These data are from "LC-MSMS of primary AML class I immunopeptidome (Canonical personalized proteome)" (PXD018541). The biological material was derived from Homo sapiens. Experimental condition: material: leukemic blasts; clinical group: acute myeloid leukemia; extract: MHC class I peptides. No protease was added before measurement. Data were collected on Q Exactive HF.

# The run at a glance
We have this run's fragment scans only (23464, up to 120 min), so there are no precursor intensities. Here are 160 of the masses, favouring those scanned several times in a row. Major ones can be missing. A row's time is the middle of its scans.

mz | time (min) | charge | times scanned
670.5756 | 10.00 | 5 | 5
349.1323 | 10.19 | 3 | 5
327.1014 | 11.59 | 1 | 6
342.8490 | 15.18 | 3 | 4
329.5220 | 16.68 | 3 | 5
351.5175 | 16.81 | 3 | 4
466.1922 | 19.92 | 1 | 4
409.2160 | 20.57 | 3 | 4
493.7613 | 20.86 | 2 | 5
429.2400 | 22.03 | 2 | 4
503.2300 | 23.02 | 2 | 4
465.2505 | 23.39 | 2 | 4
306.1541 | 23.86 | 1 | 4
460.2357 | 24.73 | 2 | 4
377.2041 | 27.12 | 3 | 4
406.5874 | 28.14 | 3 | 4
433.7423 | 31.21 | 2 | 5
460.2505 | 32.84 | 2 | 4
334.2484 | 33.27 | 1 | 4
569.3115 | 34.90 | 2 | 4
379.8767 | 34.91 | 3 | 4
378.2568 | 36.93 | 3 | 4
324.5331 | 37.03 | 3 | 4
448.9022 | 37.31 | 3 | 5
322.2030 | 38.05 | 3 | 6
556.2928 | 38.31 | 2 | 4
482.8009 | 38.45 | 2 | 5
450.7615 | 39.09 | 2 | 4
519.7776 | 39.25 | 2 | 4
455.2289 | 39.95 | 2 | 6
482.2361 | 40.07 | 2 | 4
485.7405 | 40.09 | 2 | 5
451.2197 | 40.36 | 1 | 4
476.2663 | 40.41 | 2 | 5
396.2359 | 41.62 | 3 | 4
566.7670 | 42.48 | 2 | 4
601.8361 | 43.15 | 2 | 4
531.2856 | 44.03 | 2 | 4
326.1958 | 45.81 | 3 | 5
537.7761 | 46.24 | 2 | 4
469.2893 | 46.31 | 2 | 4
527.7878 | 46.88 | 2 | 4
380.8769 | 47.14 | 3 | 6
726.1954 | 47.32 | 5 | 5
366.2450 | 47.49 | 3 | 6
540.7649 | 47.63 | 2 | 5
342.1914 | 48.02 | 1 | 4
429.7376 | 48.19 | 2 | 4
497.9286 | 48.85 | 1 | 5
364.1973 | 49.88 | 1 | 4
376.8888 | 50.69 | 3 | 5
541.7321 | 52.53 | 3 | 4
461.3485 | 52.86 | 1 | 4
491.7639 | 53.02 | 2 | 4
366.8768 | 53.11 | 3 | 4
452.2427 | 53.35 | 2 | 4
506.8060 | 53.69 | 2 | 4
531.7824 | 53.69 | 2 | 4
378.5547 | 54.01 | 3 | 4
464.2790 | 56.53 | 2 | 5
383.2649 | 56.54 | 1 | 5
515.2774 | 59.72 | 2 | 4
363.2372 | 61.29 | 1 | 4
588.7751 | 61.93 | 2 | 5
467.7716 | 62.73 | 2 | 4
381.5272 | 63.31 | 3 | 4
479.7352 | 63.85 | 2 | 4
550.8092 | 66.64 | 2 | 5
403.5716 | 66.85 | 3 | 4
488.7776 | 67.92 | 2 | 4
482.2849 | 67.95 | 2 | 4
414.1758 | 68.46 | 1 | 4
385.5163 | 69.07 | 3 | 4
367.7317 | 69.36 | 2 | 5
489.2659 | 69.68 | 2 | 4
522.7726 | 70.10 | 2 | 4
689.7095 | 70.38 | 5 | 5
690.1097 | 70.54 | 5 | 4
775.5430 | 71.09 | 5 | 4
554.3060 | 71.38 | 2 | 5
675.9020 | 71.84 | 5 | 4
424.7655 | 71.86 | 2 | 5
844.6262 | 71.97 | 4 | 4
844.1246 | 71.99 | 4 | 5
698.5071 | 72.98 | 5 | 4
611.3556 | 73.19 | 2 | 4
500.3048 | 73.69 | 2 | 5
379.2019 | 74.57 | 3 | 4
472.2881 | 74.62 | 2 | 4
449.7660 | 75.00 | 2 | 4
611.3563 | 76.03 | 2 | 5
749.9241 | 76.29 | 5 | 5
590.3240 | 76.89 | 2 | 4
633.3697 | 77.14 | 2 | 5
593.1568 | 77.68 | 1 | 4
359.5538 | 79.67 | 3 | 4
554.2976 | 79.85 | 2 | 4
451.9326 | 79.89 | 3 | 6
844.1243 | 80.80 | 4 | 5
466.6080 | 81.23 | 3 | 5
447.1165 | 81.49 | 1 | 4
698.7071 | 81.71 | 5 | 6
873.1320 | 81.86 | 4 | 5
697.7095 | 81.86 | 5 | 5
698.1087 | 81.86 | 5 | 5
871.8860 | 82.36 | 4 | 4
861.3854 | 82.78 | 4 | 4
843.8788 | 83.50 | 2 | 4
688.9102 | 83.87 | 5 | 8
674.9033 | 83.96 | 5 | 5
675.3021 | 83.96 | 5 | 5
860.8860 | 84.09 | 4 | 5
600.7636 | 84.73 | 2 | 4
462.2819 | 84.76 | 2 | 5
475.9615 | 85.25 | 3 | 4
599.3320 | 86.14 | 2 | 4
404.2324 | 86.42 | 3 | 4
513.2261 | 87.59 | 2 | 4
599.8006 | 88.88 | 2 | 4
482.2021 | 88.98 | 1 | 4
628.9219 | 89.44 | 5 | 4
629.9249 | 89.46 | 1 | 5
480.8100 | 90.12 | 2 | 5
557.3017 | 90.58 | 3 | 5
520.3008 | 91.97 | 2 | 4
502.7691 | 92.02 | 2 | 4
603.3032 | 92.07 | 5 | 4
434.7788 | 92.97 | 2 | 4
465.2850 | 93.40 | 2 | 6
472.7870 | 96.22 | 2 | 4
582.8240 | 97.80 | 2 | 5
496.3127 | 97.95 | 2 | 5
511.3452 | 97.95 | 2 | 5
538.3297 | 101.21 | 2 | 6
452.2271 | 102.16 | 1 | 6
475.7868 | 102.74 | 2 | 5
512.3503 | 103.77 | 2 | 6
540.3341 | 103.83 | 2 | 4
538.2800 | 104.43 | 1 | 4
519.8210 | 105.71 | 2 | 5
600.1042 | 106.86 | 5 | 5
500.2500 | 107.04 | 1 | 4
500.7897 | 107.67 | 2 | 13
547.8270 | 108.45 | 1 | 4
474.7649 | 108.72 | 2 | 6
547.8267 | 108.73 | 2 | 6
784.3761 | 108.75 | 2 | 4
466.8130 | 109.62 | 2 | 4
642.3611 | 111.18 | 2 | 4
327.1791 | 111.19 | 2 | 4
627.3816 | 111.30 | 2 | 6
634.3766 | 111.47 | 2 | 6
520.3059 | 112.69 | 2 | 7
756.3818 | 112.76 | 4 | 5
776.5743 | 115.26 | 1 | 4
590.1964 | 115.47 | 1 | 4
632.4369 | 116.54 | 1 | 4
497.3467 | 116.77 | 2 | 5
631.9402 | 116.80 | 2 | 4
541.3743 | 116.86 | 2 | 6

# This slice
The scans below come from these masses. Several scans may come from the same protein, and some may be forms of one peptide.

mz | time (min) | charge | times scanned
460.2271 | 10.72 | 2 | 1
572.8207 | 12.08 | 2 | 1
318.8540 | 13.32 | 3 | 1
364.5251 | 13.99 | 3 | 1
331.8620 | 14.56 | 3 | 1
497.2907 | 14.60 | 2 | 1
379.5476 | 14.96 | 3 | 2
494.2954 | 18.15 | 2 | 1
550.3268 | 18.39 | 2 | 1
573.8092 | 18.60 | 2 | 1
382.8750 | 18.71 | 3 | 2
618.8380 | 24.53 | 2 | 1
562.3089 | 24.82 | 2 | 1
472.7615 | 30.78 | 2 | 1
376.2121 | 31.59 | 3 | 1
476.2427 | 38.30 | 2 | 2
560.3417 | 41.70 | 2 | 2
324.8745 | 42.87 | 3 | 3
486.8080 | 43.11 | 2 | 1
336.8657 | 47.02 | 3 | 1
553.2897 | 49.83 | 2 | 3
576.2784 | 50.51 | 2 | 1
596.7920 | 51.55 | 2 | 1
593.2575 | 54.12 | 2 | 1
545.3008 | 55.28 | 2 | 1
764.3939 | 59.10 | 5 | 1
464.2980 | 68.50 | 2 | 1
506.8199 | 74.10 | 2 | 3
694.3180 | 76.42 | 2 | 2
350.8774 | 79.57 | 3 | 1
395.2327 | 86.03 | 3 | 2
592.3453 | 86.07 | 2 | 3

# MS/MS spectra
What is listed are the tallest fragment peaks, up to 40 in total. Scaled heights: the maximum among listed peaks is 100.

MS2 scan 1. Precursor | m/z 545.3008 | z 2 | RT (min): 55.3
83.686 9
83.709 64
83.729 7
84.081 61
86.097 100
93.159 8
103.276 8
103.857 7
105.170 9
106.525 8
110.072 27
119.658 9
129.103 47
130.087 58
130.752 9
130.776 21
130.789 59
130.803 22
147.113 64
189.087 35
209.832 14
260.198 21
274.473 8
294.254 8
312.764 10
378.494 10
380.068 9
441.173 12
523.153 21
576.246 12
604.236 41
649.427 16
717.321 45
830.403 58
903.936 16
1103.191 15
Fragment annotation: 147.11 (y1 +K) | 260.20 (y2 +I) | 649.43 (y5 +YIL) | 441.17 (b4) | 604.24 (b5 +Y) | 717.32 (b6 +I) | 830.40 (b7 +L) | 129.10 (y1-H2O) | 130.09 (y1-NH3) | 189.09 (a2) | 84.08 (imm K-NH3) | 86.10 (imm L/I) | 110.07 (imm H)
Hits:
1. DTSHYILIK (99%)

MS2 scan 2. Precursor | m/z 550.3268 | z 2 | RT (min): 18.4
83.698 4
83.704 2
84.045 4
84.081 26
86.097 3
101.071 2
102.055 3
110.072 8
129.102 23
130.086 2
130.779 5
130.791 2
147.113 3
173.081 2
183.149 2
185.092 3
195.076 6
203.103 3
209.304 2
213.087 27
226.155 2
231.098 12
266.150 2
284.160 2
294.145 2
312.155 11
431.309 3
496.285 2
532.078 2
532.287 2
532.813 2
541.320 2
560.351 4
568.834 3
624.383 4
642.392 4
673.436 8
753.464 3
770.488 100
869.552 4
Fragment annotation: 147.11 (y1 +K) | 431.31 (y3 +RK) | 560.35 (y4 +E) | 673.44 (y5 +L) | 770.49 (y6 +P) | 869.55 (y7 +V) | 231.10 (b2 +ET) | 129.10 (y1-H2O) | 130.09 (y1-NH3) | 753.46 (y6-NH3) | 213.09 (b2-H2O) | 312.16 (b3-H2O) | 102.06 (a1) | 203.10 (a2) | 541.32 (precursor-H2O++) | 496.29 (internal PLER) | 624.38 (internal PLERK) | 84.05 (imm E-H2O) | 84.08 (imm K-NH3) | 86.10 (imm L/I)
Hits:
1. ETVPLERKK (99%)

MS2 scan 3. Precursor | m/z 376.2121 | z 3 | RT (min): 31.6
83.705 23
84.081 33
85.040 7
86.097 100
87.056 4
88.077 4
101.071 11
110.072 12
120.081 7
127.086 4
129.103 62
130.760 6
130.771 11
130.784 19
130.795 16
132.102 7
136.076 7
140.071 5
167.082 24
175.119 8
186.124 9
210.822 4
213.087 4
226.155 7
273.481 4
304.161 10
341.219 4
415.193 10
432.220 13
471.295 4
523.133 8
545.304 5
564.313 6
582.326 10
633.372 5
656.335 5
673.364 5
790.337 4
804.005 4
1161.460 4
Fragment annotation: 175.12 (y1 +R) | 304.16 (y2 +E) | 432.22 (y3 +Q) | 545.30 (y4 +L) | 582.33 (b6) | 415.19 (y3-NH3) | 564.31 (b6-H2O) | 84.08 (imm K-NH3) | 86.10 (imm L/I) | 101.07 (imm Q)
Hits:
1. KLPAGDLQER (90%)

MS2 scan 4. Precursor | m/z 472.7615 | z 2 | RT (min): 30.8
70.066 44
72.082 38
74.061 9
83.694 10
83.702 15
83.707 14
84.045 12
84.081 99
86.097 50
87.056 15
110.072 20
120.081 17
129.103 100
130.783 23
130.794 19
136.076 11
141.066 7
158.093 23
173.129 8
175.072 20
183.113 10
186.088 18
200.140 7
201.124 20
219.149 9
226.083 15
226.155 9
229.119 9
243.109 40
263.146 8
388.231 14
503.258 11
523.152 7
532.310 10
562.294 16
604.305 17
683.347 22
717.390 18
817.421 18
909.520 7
Fragment annotation: 532.31 (y5) | 186.09 (b2 +NA) | 129.10 (y1-H2O) | 87.06 (a1) | 158.09 (a2) | 84.08 (imm K-NH3) | 86.10 (imm L/I)
Hits:
1. NANISIANK (60%)

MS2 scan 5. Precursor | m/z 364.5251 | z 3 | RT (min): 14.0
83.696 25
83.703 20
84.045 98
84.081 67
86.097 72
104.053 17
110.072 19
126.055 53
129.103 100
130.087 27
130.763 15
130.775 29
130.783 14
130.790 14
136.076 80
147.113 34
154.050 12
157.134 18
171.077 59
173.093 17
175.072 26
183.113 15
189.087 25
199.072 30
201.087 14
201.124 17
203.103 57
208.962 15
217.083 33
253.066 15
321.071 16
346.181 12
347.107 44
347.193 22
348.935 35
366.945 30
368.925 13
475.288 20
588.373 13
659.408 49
Fragment annotation: 147.11 (y1 +K) | 347.19 (y3 +AE) | 475.29 (y4 +K) | 588.37 (y5 +L) | 659.41 (y6 +A) | 217.08 (b2 +ES) | 129.10 (y1-H2O) | 130.09 (y1-NH3) | 199.07 (b2-H2O) | 189.09 (a2) | 84.05 (imm E-H2O) | 84.08 (imm K-NH3) | 86.10 (imm L/I)
Hits:
1. ESSEALKAEK (99%)

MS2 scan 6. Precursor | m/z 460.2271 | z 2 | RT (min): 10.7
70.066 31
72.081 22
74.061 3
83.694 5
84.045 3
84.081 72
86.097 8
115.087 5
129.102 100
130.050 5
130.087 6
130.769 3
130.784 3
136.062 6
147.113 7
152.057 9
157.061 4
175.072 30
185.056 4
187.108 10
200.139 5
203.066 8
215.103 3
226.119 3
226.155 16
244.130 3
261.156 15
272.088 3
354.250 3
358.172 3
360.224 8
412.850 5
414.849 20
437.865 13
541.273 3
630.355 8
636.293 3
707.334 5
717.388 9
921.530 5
Fragment annotation: 147.11 (y1 +K) | 261.16 (y2 +N) | 360.22 (y3 +V) | 630.36 (y6 +GNV) | 717.39 (y7 +S) | 203.07 (b2 +DS) | 129.10 (y1-H2O) | 130.09 (y1-NH3) | 244.13 (y2-NH3) | 185.06 (b2-H2O) | 272.09 (b3-H2O) | 175.07 (a2) | 358.17 (internal SGNV) | 72.08 (imm V) | 84.08 (imm K-NH3)
Hits:
1. DSSGNVVNK (99%)

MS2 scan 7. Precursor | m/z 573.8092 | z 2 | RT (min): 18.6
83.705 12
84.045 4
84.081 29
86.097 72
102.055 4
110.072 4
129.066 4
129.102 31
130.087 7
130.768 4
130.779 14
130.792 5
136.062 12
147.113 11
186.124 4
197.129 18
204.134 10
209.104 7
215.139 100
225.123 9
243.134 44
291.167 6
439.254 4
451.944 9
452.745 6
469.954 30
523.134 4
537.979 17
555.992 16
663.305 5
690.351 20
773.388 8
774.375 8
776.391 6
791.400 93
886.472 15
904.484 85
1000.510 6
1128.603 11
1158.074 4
Fragment annotation: 147.11 (y1 +K) | 204.13 (y2 +G) | 291.17 (y3 +S) | 690.35 (y6 +DRQ) | 791.40 (y7 +T) | 904.48 (y8 +I) | 452.75 (y8++) | 243.13 (b2 +EI) | 1000.51 (b9) | 129.10 (y1-H2O) | 130.09 (y1-NH3) | 186.12 (y2-H2O) | 773.39 (y7-H2O) | 774.38 (y7-NH3) | 886.47 (y8-H2O) | 225.12 (b2-H2O) | 439.25 (b4-H2O) | 102.06 (a1) | 215.14 (a2) | 84.05 (imm E-H2O) | 84.08 (imm K-NH3) | 86.10 (imm L/I)
Hits:
1. EIITDRQSGK (99%)

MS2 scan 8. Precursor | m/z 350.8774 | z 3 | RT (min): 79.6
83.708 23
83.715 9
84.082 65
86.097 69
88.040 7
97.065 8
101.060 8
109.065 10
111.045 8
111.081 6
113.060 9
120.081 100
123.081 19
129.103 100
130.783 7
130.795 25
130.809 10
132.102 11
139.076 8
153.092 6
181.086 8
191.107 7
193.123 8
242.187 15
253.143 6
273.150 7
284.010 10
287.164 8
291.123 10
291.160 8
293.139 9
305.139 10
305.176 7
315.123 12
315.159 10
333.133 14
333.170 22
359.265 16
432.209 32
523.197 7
Fragment annotation: 132.10 (y1 +L) | 359.27 (y3 +KV) | 432.21 (b4) | 84.08 (imm K-NH3) | 86.10 (imm L/I) | 88.04 (imm D) | 120.08 (imm F)
Hits:
1. KTSDFLKVL (90%)

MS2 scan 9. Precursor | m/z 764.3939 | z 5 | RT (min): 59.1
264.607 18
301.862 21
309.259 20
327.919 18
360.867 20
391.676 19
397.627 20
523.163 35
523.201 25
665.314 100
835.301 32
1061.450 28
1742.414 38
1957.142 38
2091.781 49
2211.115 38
Fragment annotation: none made
Hits: none found

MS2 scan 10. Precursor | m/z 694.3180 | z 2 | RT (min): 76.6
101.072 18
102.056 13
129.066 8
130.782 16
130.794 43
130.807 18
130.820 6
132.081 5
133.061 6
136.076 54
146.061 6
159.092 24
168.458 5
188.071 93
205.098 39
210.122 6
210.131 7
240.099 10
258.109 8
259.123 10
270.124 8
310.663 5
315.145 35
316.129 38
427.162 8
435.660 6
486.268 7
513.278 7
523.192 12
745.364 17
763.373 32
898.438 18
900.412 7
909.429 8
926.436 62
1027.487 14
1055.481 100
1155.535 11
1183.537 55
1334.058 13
Fragment annotation: 205.10 (y1 +W) | 486.27 (b4) | 763.37 (b6 +NY) | 926.44 (b7 +Y) | 1055.48 (b8 +E) | 1183.54 (b9 +Q) | 315.15 (y2-H2O) | 316.13 (y2-NH3) | 745.36 (b6-H2O) | 102.06 (a1) | 898.44 (a7) | 1027.49 (a8) | 240.10 (internal EQ-H2O) | 258.11 (internal EQ) | 101.07 (imm Q) | 136.08 (imm Y) | 159.09 (imm W)
Hits:
1. ESLRNYYEQW (95%)

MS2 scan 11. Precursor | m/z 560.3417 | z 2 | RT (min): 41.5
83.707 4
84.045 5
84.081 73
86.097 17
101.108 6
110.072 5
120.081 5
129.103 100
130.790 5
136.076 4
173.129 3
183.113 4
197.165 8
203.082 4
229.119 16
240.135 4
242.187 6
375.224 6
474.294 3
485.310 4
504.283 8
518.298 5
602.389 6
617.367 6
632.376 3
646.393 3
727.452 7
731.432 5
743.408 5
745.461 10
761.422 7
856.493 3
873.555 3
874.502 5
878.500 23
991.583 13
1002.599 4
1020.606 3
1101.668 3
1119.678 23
Fragment annotation: 375.22 (y3 +KEV) | 474.29 (y4 +V) | 602.39 (y5 +K) | 731.43 (y6 +E) | 878.50 (y7 +F) | 991.58 (y8 +L) | 242.19 (b2 +KL) | 518.30 (b4 +FE) | 646.39 (b5 +K) | 745.46 (b6 +V) | 873.56 (b7 +K) | 1002.60 (b8 +E) | 229.12 (y2-H2O) | 727.45 (b6-H2O) | 101.11 (a1) | 1119.68 (precursor) | 485.31 (internal EKVK) | 504.28 (internal FEKV) | 84.05 (imm E-H2O) | 84.08 (imm K-NH3) | 86.10 (imm L/I) | 120.08 (imm F)
Hits:
1. KLFEKVKEV (99%)

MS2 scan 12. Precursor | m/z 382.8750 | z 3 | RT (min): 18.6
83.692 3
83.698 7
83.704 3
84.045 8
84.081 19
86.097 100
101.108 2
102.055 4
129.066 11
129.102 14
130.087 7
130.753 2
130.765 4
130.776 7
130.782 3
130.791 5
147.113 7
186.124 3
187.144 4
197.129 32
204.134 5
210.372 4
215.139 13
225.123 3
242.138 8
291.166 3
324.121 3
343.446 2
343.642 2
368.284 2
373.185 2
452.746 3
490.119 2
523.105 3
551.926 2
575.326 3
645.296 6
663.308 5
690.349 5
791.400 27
Same neutral mass as scan 7, in a different charge state and at about the same time. The peaks in common include scan 7's y1, y2, y3, y6, y7 and y8++.
Fragment annotation: 147.11 (y1 +K) | 204.13 (y2 +G) | 291.17 (y3 +S) | 575.33 (y5 +RQ) | 690.35 (y6 +D) | 791.40 (y7 +T) | 452.75 (y8++ +I) | 129.10 (y1-H2O) | 130.09 (y1-NH3) | 186.12 (y2-H2O) | 225.12 (b2-H2O) | 102.06 (a1) | 215.14 (a2) | 373.19 (internal TDR) | 84.05 (imm E-H2O) | 84.08 (imm K-NH3) | 86.10 (imm L/I) | 101.11 (imm K)
Hits:
1. EIITDRQSGK (99%)

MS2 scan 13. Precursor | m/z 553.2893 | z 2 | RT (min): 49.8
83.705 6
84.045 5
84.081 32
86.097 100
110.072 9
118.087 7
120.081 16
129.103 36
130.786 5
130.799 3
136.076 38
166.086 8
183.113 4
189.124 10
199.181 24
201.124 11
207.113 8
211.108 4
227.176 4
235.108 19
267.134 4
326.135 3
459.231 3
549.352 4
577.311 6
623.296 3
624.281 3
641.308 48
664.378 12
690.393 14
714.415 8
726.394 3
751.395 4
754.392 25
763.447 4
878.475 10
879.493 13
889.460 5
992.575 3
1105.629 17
Fragment annotation: 118.09 (y1 +V) | 189.12 (y2 +A) | 641.31 (b5) | 754.39 (b6 +I) | 459.23 (b7++ +Y) | 577.31 (b5-CH4SO) | 623.30 (b5-H2O) | 624.28 (b5-NH3) | 690.39 (b6-CH4SO) | 726.39 (a6) | 207.11 (internal YA-CO) | 235.11 (internal YA) | 84.08 (imm K-NH3) | 86.10 (imm L/I) | 110.07 (imm H) | 136.08 (imm Y)
Hits:
1. KLM(ox)DHIYAV (99%)

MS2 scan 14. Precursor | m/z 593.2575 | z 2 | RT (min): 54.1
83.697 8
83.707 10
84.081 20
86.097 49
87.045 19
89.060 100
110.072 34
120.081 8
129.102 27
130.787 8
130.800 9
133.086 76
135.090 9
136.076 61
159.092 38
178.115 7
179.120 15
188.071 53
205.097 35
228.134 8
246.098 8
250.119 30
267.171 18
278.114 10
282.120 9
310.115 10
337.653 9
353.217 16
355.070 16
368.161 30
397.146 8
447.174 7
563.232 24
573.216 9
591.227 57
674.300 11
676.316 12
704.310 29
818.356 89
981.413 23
Fragment annotation: 205.10 (y1 +W) | 368.16 (y2 +Y) | 282.12 (b3 +GSH) | 397.15 (b4 +D) | 591.23 (b6 +GH) | 704.31 (b7 +I) | 818.36 (b8 +N) | 981.41 (b9 +Y) | 573.22 (b6-H2O) | 563.23 (a6) | 676.32 (a7) | 228.13 (internal IN) | 250.12 (internal NY-CO) | 278.11 (internal NY) | 310.12 (internal HDG) | 447.17 (internal HDGH) | 86.10 (imm L/I) | 110.07 (imm H) | 136.08 (imm Y) | 159.09 (imm W)
Hits:
1. GSHDGHINYW (99%)

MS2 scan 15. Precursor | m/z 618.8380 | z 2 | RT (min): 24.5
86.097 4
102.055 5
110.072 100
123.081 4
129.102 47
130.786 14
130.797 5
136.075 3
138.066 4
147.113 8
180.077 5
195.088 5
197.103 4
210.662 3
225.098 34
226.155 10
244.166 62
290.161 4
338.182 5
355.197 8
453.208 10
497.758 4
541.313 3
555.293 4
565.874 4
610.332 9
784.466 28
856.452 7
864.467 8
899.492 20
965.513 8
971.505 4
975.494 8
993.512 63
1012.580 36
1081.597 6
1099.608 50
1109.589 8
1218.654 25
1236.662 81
Fragment annotation: 147.11 (y1 +K) | 244.17 (y2 +P) | 784.47 (y7) | 899.49 (y8 +D) | 1012.58 (y9 +I) | 1099.61 (y10 +S) | 225.10 (b2 +HS) | 338.18 (b3 +I) | 453.21 (b4 +D) | 864.47 (b8) | 993.51 (b9 +E) | 129.10 (y1-H2O) | 226.16 (y2-H2O) | 355.20 (y3-H2O) | 1081.60 (y10-H2O) | 975.49 (b9-H2O) | 197.10 (a2) | 965.51 (a9) | 1236.66 (precursor) | 86.10 (imm L/I) | 102.06 (imm E) | 110.07 (imm H)
Hits:
1. HSIDGRVVEPK (99%)

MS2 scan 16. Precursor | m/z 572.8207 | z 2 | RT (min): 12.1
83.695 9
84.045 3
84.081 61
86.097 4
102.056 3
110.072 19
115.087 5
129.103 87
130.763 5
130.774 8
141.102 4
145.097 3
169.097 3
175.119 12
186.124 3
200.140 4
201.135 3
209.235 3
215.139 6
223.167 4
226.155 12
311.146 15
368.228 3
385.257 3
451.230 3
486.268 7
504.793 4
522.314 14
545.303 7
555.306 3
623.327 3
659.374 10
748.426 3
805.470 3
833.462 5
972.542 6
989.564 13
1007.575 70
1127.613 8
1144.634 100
Fragment annotation: 522.31 (y4) | 659.37 (y5 +H) | 486.27 (b4) | 623.33 (b5 +H) | 833.46 (b7 +PL) | 989.56 (b8 +R) | 972.54 (b8-NH3) | 102.06 (a1) | 215.14 (a2) | 805.47 (a7) | 1144.63 (precursor) | 84.05 (imm E-H2O) | 86.10 (imm L/I) | 110.07 (imm H)
Hits:
1. EISRHPLRH (99%)

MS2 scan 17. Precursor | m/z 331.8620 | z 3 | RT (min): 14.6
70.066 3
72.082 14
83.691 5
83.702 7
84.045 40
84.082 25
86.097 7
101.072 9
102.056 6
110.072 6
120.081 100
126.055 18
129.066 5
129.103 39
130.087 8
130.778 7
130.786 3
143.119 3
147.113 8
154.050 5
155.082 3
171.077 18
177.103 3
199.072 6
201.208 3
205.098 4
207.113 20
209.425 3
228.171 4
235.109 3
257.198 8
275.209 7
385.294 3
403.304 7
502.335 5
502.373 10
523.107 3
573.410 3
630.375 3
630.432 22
Fragment annotation: 147.11 (y1 +K) | 275.21 (y2 +K) | 403.30 (y3 +K) | 502.37 (y4 +V) | 573.41 (y5 +A) | 630.43 (y6 +G) | 129.10 (y1-H2O) | 130.09 (y1-NH3) | 257.20 (y2-H2O) | 385.29 (y3-H2O) | 199.07 (b2-H2O) | 102.06 (a1) | 101.07 (internal GA-CO) | 129.07 (internal GA) | 177.10 (internal FG-CO) | 205.10 (internal FG) | 207.11 (internal SF-CO) | 228.17 (internal VK) | 235.11 (internal SF) | 72.08 (imm V) | 84.05 (imm E-H2O) | 84.08 (imm K-NH3) | 120.08 (imm F)
Hits:
1. ESFGAVKKK (99%)

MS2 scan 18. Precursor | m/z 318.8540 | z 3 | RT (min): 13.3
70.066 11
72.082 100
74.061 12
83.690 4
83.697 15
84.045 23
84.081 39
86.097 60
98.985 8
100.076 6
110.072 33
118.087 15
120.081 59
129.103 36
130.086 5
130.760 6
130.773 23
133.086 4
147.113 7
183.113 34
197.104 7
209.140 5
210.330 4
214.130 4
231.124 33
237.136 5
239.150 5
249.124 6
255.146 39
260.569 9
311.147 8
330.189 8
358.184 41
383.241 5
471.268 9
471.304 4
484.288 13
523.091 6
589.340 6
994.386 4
Fragment annotation: 118.09 (y1 +V) | 255.15 (y2 +H) | 383.24 (y3 +K) | 484.29 (y4 +T) | 214.13 (b2 +GR) | 358.18 (b4 +SG) | 471.27 (b5 +L) | 100.08 (y1-H2O) | 237.14 (y2-H2O) | 197.10 (b2-NH3) | 330.19 (a4) | 72.08 (imm V) | 74.06 (imm T) | 84.08 (imm K-NH3) | 86.10 (imm L/I) | 110.07 (imm H)
Hits:
1. GRSGLTKHV (99%)

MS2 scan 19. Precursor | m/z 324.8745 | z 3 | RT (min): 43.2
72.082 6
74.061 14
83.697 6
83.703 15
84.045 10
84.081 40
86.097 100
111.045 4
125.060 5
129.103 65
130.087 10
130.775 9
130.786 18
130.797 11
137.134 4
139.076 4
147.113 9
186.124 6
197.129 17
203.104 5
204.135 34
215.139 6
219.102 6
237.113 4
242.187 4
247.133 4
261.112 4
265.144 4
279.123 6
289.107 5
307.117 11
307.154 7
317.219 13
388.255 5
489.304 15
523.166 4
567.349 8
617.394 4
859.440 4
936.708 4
Fragment annotation: 147.11 (y1 +K) | 74.06 (y1++) | 204.14 (y2 +G) | 317.22 (y3 +I) | 388.26 (y4 +A) | 489.30 (y5 +T) | 617.39 (y6 +K) | 129.10 (y1-H2O) | 130.09 (y1-NH3) | 186.12 (y2-H2O) | 567.35 (b5-H2O) | 215.14 (a2) | 242.19 (internal LK) | 84.05 (imm E-H2O) | 84.08 (imm K-NH3) | 86.10 (imm L/I)
Hits:
1. ELLKTAIGK (99%)

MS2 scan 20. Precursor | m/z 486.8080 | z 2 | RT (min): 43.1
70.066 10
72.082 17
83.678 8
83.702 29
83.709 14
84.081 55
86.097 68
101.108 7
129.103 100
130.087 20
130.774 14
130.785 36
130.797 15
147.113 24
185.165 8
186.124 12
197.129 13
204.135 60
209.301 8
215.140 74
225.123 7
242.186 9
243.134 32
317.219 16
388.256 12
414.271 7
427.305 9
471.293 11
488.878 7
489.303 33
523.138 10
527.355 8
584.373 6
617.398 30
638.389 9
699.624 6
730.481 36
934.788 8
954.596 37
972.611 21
Same neutral mass as scan 19, at another charge and at about the same time. The peaks in common include that scan's y1, y2, y3, y4, y5 and y6.
Fragment annotation: 147.11 (y1 +K) | 204.14 (y2 +G) | 317.22 (y3 +I) | 388.26 (y4 +A) | 489.30 (y5 +T) | 617.40 (y6 +K) | 730.48 (y7 +L) | 243.13 (b2 +EL) | 129.10 (y1-H2O) | 130.09 (y1-NH3) | 186.12 (y2-H2O) | 471.29 (y5-H2O) | 225.12 (b2-H2O) | 638.39 (b6-H2O) | 215.14 (a2) | 972.61 (precursor) | 242.19 (internal LK) | 414.27 (internal LKTA) | 84.08 (imm K-NH3) | 86.10 (imm L/I) | 101.11 (imm K)
Hits:
1. ELLKTAIGK (99%)

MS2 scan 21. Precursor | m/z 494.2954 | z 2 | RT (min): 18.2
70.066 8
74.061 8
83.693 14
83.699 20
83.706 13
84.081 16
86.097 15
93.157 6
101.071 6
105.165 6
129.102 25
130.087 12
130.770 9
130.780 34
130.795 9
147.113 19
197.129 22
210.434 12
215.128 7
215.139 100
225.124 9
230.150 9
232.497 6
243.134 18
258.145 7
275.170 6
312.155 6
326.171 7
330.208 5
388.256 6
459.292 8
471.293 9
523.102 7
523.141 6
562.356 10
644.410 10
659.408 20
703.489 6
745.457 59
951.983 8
Fragment annotation: 147.11 (y1 +K) | 275.17 (y2 +Q) | 388.26 (y3 +I) | 459.29 (y4 +A) | 230.15 (y4++) | 644.41 (y6 +GK) | 745.46 (y7 +T) | 243.13 (b2 +EI) | 129.10 (y1-H2O) | 130.09 (y1-NH3) | 258.15 (y2-NH3) | 225.12 (b2-H2O) | 326.17 (b3-H2O) | 215.14 (a2) | 74.06 (imm T) | 84.08 (imm K-NH3) | 86.10 (imm L/I) | 101.07 (imm Q)
Hits:
1. EITGKAIQK (98%)

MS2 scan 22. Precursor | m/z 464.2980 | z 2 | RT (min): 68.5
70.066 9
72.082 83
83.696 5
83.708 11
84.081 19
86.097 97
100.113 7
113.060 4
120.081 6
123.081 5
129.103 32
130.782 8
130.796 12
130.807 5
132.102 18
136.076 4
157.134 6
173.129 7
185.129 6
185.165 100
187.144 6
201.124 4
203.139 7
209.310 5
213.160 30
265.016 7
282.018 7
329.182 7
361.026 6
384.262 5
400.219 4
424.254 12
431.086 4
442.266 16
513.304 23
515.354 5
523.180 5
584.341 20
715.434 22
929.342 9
Fragment annotation: none made
Hits: not identified

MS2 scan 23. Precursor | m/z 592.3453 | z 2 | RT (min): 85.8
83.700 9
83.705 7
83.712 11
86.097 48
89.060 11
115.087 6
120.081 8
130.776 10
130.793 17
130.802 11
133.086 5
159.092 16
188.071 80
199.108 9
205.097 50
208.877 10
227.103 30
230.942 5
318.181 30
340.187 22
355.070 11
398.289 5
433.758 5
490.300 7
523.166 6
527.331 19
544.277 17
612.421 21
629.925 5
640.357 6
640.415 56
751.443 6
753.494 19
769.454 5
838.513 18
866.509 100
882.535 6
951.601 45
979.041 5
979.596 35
Fragment annotation: 205.10 (y1 +W) | 318.18 (y2 +L) | 544.28 (y4 +PE) | 398.29 (b3 +RIK) | 527.33 (b4 +E) | 640.42 (b5 +L) | 866.51 (b7 +PE) | 433.76 (b7++) | 979.60 (b8 +L) | 490.30 (b8++) | 612.42 (a5) | 838.51 (a7) | 951.60 (a8) | 199.11 (internal PE-CO) | 227.10 (internal PE) | 340.19 (internal ELP) | 86.10 (imm L/I) | 159.09 (imm W)
Hits:
1. RIKELPELW (99%)

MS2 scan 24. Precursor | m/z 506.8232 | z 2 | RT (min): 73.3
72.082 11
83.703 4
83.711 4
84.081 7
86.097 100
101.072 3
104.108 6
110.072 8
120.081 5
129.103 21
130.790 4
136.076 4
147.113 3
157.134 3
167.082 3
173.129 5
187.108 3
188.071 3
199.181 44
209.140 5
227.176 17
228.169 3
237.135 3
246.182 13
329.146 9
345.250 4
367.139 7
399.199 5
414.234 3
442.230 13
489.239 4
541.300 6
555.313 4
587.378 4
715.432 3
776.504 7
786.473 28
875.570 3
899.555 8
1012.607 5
Fragment annotation: 715.43 (y6) | 786.47 (y7 +A) | 899.56 (y8 +I) | 227.18 (b2 +LI) | 199.18 (a2) | 84.08 (imm K-NH3) | 86.10 (imm L/I)
Hits:
1. LIADLKLNL (80%)
2. LIAHRKFK (10%)
More than one peptide fits the precursor and some of the fragments.

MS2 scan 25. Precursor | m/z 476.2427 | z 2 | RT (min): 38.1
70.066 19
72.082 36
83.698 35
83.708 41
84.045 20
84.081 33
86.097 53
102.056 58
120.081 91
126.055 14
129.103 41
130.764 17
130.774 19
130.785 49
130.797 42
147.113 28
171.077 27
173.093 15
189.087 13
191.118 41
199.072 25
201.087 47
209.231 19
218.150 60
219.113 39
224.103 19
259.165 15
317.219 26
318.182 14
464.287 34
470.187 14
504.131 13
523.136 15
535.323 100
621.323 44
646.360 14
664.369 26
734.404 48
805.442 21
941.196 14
Fragment annotation: 147.11 (y1 +K) | 218.15 (y2 +A) | 317.22 (y3 +V) | 464.29 (y4 +F) | 535.32 (y5 +A) | 664.37 (y6 +E) | 129.10 (y1-H2O) | 646.36 (y6-H2O) | 199.07 (b2-H2O) | 470.19 (b5-H2O) | 102.06 (a1) | 189.09 (a2) | 173.09 (internal AE-CO) | 191.12 (internal AF-CO) | 201.09 (internal AE) | 219.11 (internal AF) | 318.18 (internal AFV) | 72.08 (imm V) | 84.05 (imm E-H2O) | 84.08 (imm K-NH3) | 120.08 (imm F)
Hits:
1. ESAEAFVAK (99%)

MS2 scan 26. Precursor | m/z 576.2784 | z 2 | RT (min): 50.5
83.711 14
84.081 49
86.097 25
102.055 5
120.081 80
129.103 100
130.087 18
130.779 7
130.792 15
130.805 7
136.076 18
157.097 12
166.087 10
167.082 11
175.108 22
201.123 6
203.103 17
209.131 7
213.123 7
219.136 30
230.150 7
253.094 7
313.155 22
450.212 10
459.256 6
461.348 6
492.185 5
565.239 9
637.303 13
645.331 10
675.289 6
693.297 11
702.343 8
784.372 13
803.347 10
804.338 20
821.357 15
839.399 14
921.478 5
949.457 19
Fragment annotation: 166.09 (y1 +F) | 313.16 (y2 +F) | 450.21 (y3 +H) | 565.24 (y4 +D) | 693.30 (y5 +Q) | 821.36 (y6 +Q) | 949.46 (y7 +K) | 203.10 (b2 +TT) | 459.26 (b4 +KQ) | 702.34 (b6 +QD) | 839.40 (b7 +H) | 675.29 (y5-H2O) | 803.35 (y6-H2O) | 804.34 (y6-NH3) | 175.11 (a2) | 230.15 (internal TK) | 253.09 (internal DH) | 84.08 (imm K-NH3) | 120.08 (imm F)
Hits:
1. TTKQQDHFF (99%)

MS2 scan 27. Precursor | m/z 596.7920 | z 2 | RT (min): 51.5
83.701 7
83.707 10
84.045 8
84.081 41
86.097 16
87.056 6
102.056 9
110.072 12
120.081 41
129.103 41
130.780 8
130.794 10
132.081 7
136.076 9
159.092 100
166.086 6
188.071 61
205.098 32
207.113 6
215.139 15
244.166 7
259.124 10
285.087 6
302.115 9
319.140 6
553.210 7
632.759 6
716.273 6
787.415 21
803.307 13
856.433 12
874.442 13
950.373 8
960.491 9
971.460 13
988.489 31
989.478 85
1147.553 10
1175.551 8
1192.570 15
Fragment annotation: 205.10 (y1 +W) | 319.14 (y2 +N) | 787.42 (b6) | 874.44 (b7 +S) | 988.49 (b8 +N) | 302.12 (y2-NH3) | 856.43 (b7-H2O) | 971.46 (b8-NH3) | 960.49 (a8) | 84.05 (imm E-H2O) | 84.08 (imm K-NH3) | 86.10 (imm L/I) | 87.06 (imm N) | 102.06 (imm E) | 159.09 (imm W)
Hits:
1. KLREMESNW (90%)

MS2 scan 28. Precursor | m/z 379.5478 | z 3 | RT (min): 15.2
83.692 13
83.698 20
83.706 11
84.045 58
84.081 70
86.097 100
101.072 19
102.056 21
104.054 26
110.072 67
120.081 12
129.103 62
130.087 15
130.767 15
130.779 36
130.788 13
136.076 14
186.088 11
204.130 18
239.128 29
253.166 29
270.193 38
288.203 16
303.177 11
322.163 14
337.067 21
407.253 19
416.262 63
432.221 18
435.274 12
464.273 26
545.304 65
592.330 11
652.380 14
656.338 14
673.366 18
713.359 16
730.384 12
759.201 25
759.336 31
Fragment annotation: 303.18 (y2 +QR) | 416.26 (y3 +L) | 545.30 (y4 +E) | 730.38 (y6 +NA) | 270.19 (b2 +RI) | 407.25 (b3 +H) | 204.13 (b3++) | 592.33 (b5 +NA) | 713.36 (y6-NH3) | 253.17 (b2-NH3) | 186.09 (internal NA) | 84.05 (imm E-H2O) | 86.10 (imm L/I) | 101.07 (imm Q) | 102.06 (imm E) | 110.07 (imm H)
Hits:
1. RIHNAELQR (99%)

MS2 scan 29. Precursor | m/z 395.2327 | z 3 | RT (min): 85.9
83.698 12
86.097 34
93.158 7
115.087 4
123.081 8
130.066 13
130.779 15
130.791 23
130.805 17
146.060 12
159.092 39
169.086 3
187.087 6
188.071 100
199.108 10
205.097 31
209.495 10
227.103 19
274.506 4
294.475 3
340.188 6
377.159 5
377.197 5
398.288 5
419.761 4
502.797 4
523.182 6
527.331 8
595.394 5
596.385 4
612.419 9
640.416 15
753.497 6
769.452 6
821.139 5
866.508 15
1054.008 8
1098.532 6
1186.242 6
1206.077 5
Same neutral mass as scan 23, at another charge and at about the same time. Recurring here: that scan's b3, b4, b5, b7 and y1.
Fragment annotation: 205.10 (y1 +W) | 398.29 (b3 +RIK) | 527.33 (b4 +E) | 640.42 (b5 +L) | 866.51 (b7 +PE) | 187.09 (y1-H2O) | 612.42 (a5) | 340.19 (internal ELP) | 86.10 (imm L/I) | 159.09 (imm W)
Hits:
1. RIKELPELW (99%)

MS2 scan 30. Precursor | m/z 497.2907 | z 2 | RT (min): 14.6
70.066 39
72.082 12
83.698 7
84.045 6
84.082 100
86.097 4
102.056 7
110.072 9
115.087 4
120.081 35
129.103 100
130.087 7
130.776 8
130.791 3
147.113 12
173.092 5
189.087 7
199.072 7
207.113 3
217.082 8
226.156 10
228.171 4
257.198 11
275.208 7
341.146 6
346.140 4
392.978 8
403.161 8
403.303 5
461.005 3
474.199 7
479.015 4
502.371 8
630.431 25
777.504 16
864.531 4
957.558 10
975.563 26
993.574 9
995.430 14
Same neutral mass as scan 17, in a different charge state and at about the same time. The peaks in common include scan 17's y1, y2, y3, y4 and y6.
Fragment annotation: 147.11 (y1 +K) | 275.21 (y2 +K) | 403.30 (y3 +K) | 502.37 (y4 +V) | 630.43 (y6 +GA) | 777.50 (y7 +F) | 864.53 (y8 +S) | 217.08 (b2 +ES) | 129.10 (y1-H2O) | 130.09 (y1-NH3) | 257.20 (y2-H2O) | 199.07 (b2-H2O) | 346.14 (b3-H2O) | 403.16 (b4-H2O) | 474.20 (b5-H2O) | 102.06 (a1) | 189.09 (a2) | 993.57 (precursor) | 72.08 (imm V) | 84.05 (imm E-H2O) | 84.08 (imm K-NH3) | 120.08 (imm F)
Hits:
1. ESFGAVKKK (99%)

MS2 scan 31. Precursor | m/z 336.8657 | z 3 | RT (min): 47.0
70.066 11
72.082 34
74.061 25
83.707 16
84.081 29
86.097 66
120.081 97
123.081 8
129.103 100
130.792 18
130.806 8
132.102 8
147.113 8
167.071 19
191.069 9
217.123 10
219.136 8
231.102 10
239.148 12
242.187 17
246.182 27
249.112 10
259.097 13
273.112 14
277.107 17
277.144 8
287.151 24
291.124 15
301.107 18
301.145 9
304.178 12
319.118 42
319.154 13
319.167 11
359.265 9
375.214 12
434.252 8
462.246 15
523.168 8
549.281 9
Fragment annotation: 246.18 (y2 +KV) | 359.27 (y3 +L) | 304.18 (b2 +FR) | 375.21 (b3 +A) | 462.25 (b4 +S) | 549.28 (b5 +S) | 287.15 (b2-NH3) | 434.25 (a4) | 72.08 (imm V) | 74.06 (imm T) | 84.08 (imm K-NH3) | 86.10 (imm L/I) | 120.08 (imm F)
Hits:
1. FRASSTLKV (99%)

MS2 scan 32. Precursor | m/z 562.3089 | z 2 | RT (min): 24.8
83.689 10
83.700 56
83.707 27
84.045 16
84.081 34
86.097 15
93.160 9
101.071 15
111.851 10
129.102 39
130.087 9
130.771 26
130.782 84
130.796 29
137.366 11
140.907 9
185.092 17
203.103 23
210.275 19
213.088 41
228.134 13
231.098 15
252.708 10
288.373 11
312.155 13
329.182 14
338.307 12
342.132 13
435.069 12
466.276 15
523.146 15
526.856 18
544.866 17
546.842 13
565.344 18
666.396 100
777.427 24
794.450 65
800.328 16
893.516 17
Fragment annotation: 466.28 (y3 +RYK) | 565.34 (y4 +V) | 666.40 (y5 +T) | 794.45 (y6 +Q) | 893.52 (y7 +V) | 231.10 (b2 +ET) | 129.10 (y1-H2O) | 130.09 (y1-NH3) | 777.43 (y6-NH3) | 213.09 (b2-H2O) | 312.16 (b3-H2O) | 203.10 (a2) | 329.18 (internal TVQ) | 84.05 (imm E-H2O) | 84.08 (imm K-NH3) | 101.07 (imm Q)
Hits:
1. ETVQTVRYK (99%)

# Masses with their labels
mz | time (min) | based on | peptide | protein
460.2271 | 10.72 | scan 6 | DSSGNVVNK | SF3A3
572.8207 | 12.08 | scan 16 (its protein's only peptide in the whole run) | EISRHPLRH | FHIP2A (rests on one peptide)
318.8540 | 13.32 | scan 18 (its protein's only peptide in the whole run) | GRSGLTKHV | ZNF121 (rests on one peptide)
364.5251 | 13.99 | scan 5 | ESSEALKAEK | MAP1A
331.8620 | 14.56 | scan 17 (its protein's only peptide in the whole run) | ESFGAVKKK | NADK (rests on one peptide)
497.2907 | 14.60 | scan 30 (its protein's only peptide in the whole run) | ESFGAVKKK | NADK (rests on one peptide)
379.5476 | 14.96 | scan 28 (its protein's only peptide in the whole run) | RIHNAELQR | DARS2 (rests on one peptide)
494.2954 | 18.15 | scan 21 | EITGKAIQK | SPART
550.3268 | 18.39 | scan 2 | ETVPLERKK | HNRNPA2B1
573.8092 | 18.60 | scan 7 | EIITDRQSGK | HNRNPA2B1
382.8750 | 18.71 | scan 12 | EIITDRQSGK | HNRNPA2B1
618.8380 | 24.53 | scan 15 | HSIDGRVVEPK | HNRNPA2B1
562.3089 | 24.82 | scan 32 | ETVQTVRYK | SPART
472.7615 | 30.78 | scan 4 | NANISIANK (uncertain) | FEM1B, if the peptide is right
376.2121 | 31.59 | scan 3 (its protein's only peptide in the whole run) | KLPAGDLQER | STX10 (rests on one peptide)
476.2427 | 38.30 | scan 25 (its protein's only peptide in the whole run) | ESAEAFVAK | UTP6 (rests on one peptide)
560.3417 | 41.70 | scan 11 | KLFEKVKEV | FAR2
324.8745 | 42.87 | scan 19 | ELLKTAIGK | ENO1
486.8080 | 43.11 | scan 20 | ELLKTAIGK | ENO1
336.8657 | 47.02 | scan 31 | FRASSTLKV | FAR2
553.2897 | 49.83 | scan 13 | KLM(ox)DHIYAV | COG5
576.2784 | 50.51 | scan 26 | TTKQQDHFF | PLEK
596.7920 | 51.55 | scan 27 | KLREMESNW | BCAS2
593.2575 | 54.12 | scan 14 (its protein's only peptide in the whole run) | GSHDGHINYW | WDR1 (rests on one peptide)
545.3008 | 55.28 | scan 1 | DTSHYILIK | ERCC5
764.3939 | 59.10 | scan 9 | unknown | -
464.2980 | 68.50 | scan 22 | unknown | -
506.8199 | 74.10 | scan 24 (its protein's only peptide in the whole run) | LIADLKLNL (uncertain) | SI, if the peptide is right (rests on one peptide)
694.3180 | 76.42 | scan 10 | ESLRNYYEQW | HNRNPA2B1
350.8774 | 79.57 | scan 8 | KTSDFLKVL | ARPC2
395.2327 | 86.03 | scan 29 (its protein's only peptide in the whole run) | RIKELPELW | CITED2 (rests on one peptide)
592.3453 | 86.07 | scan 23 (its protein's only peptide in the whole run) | RIKELPELW | CITED2 (rests on one peptide)

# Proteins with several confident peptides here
- Scans 2, 7, 10, 12 and 15: 4 peptides of Heterogeneous nuclear ribonucleoproteins A2/B1 (HNRNPA2B1, P22626). These scans cover residues 6-14, 35-44, 84-94 and 142-151 of its 353 residues.
- Scans 11 and 31: 2 peptides of Fatty acyl-CoA reductase 2 (FAR2, Q96K12). These scans cover residues 63-71 and 507-515 of its 515 residues.
- Scans 21 and 32: 2 peptides of Spartin (SPART, Q8N0X7). These scans cover residues 443-451 and 570-578 of its 666 residues.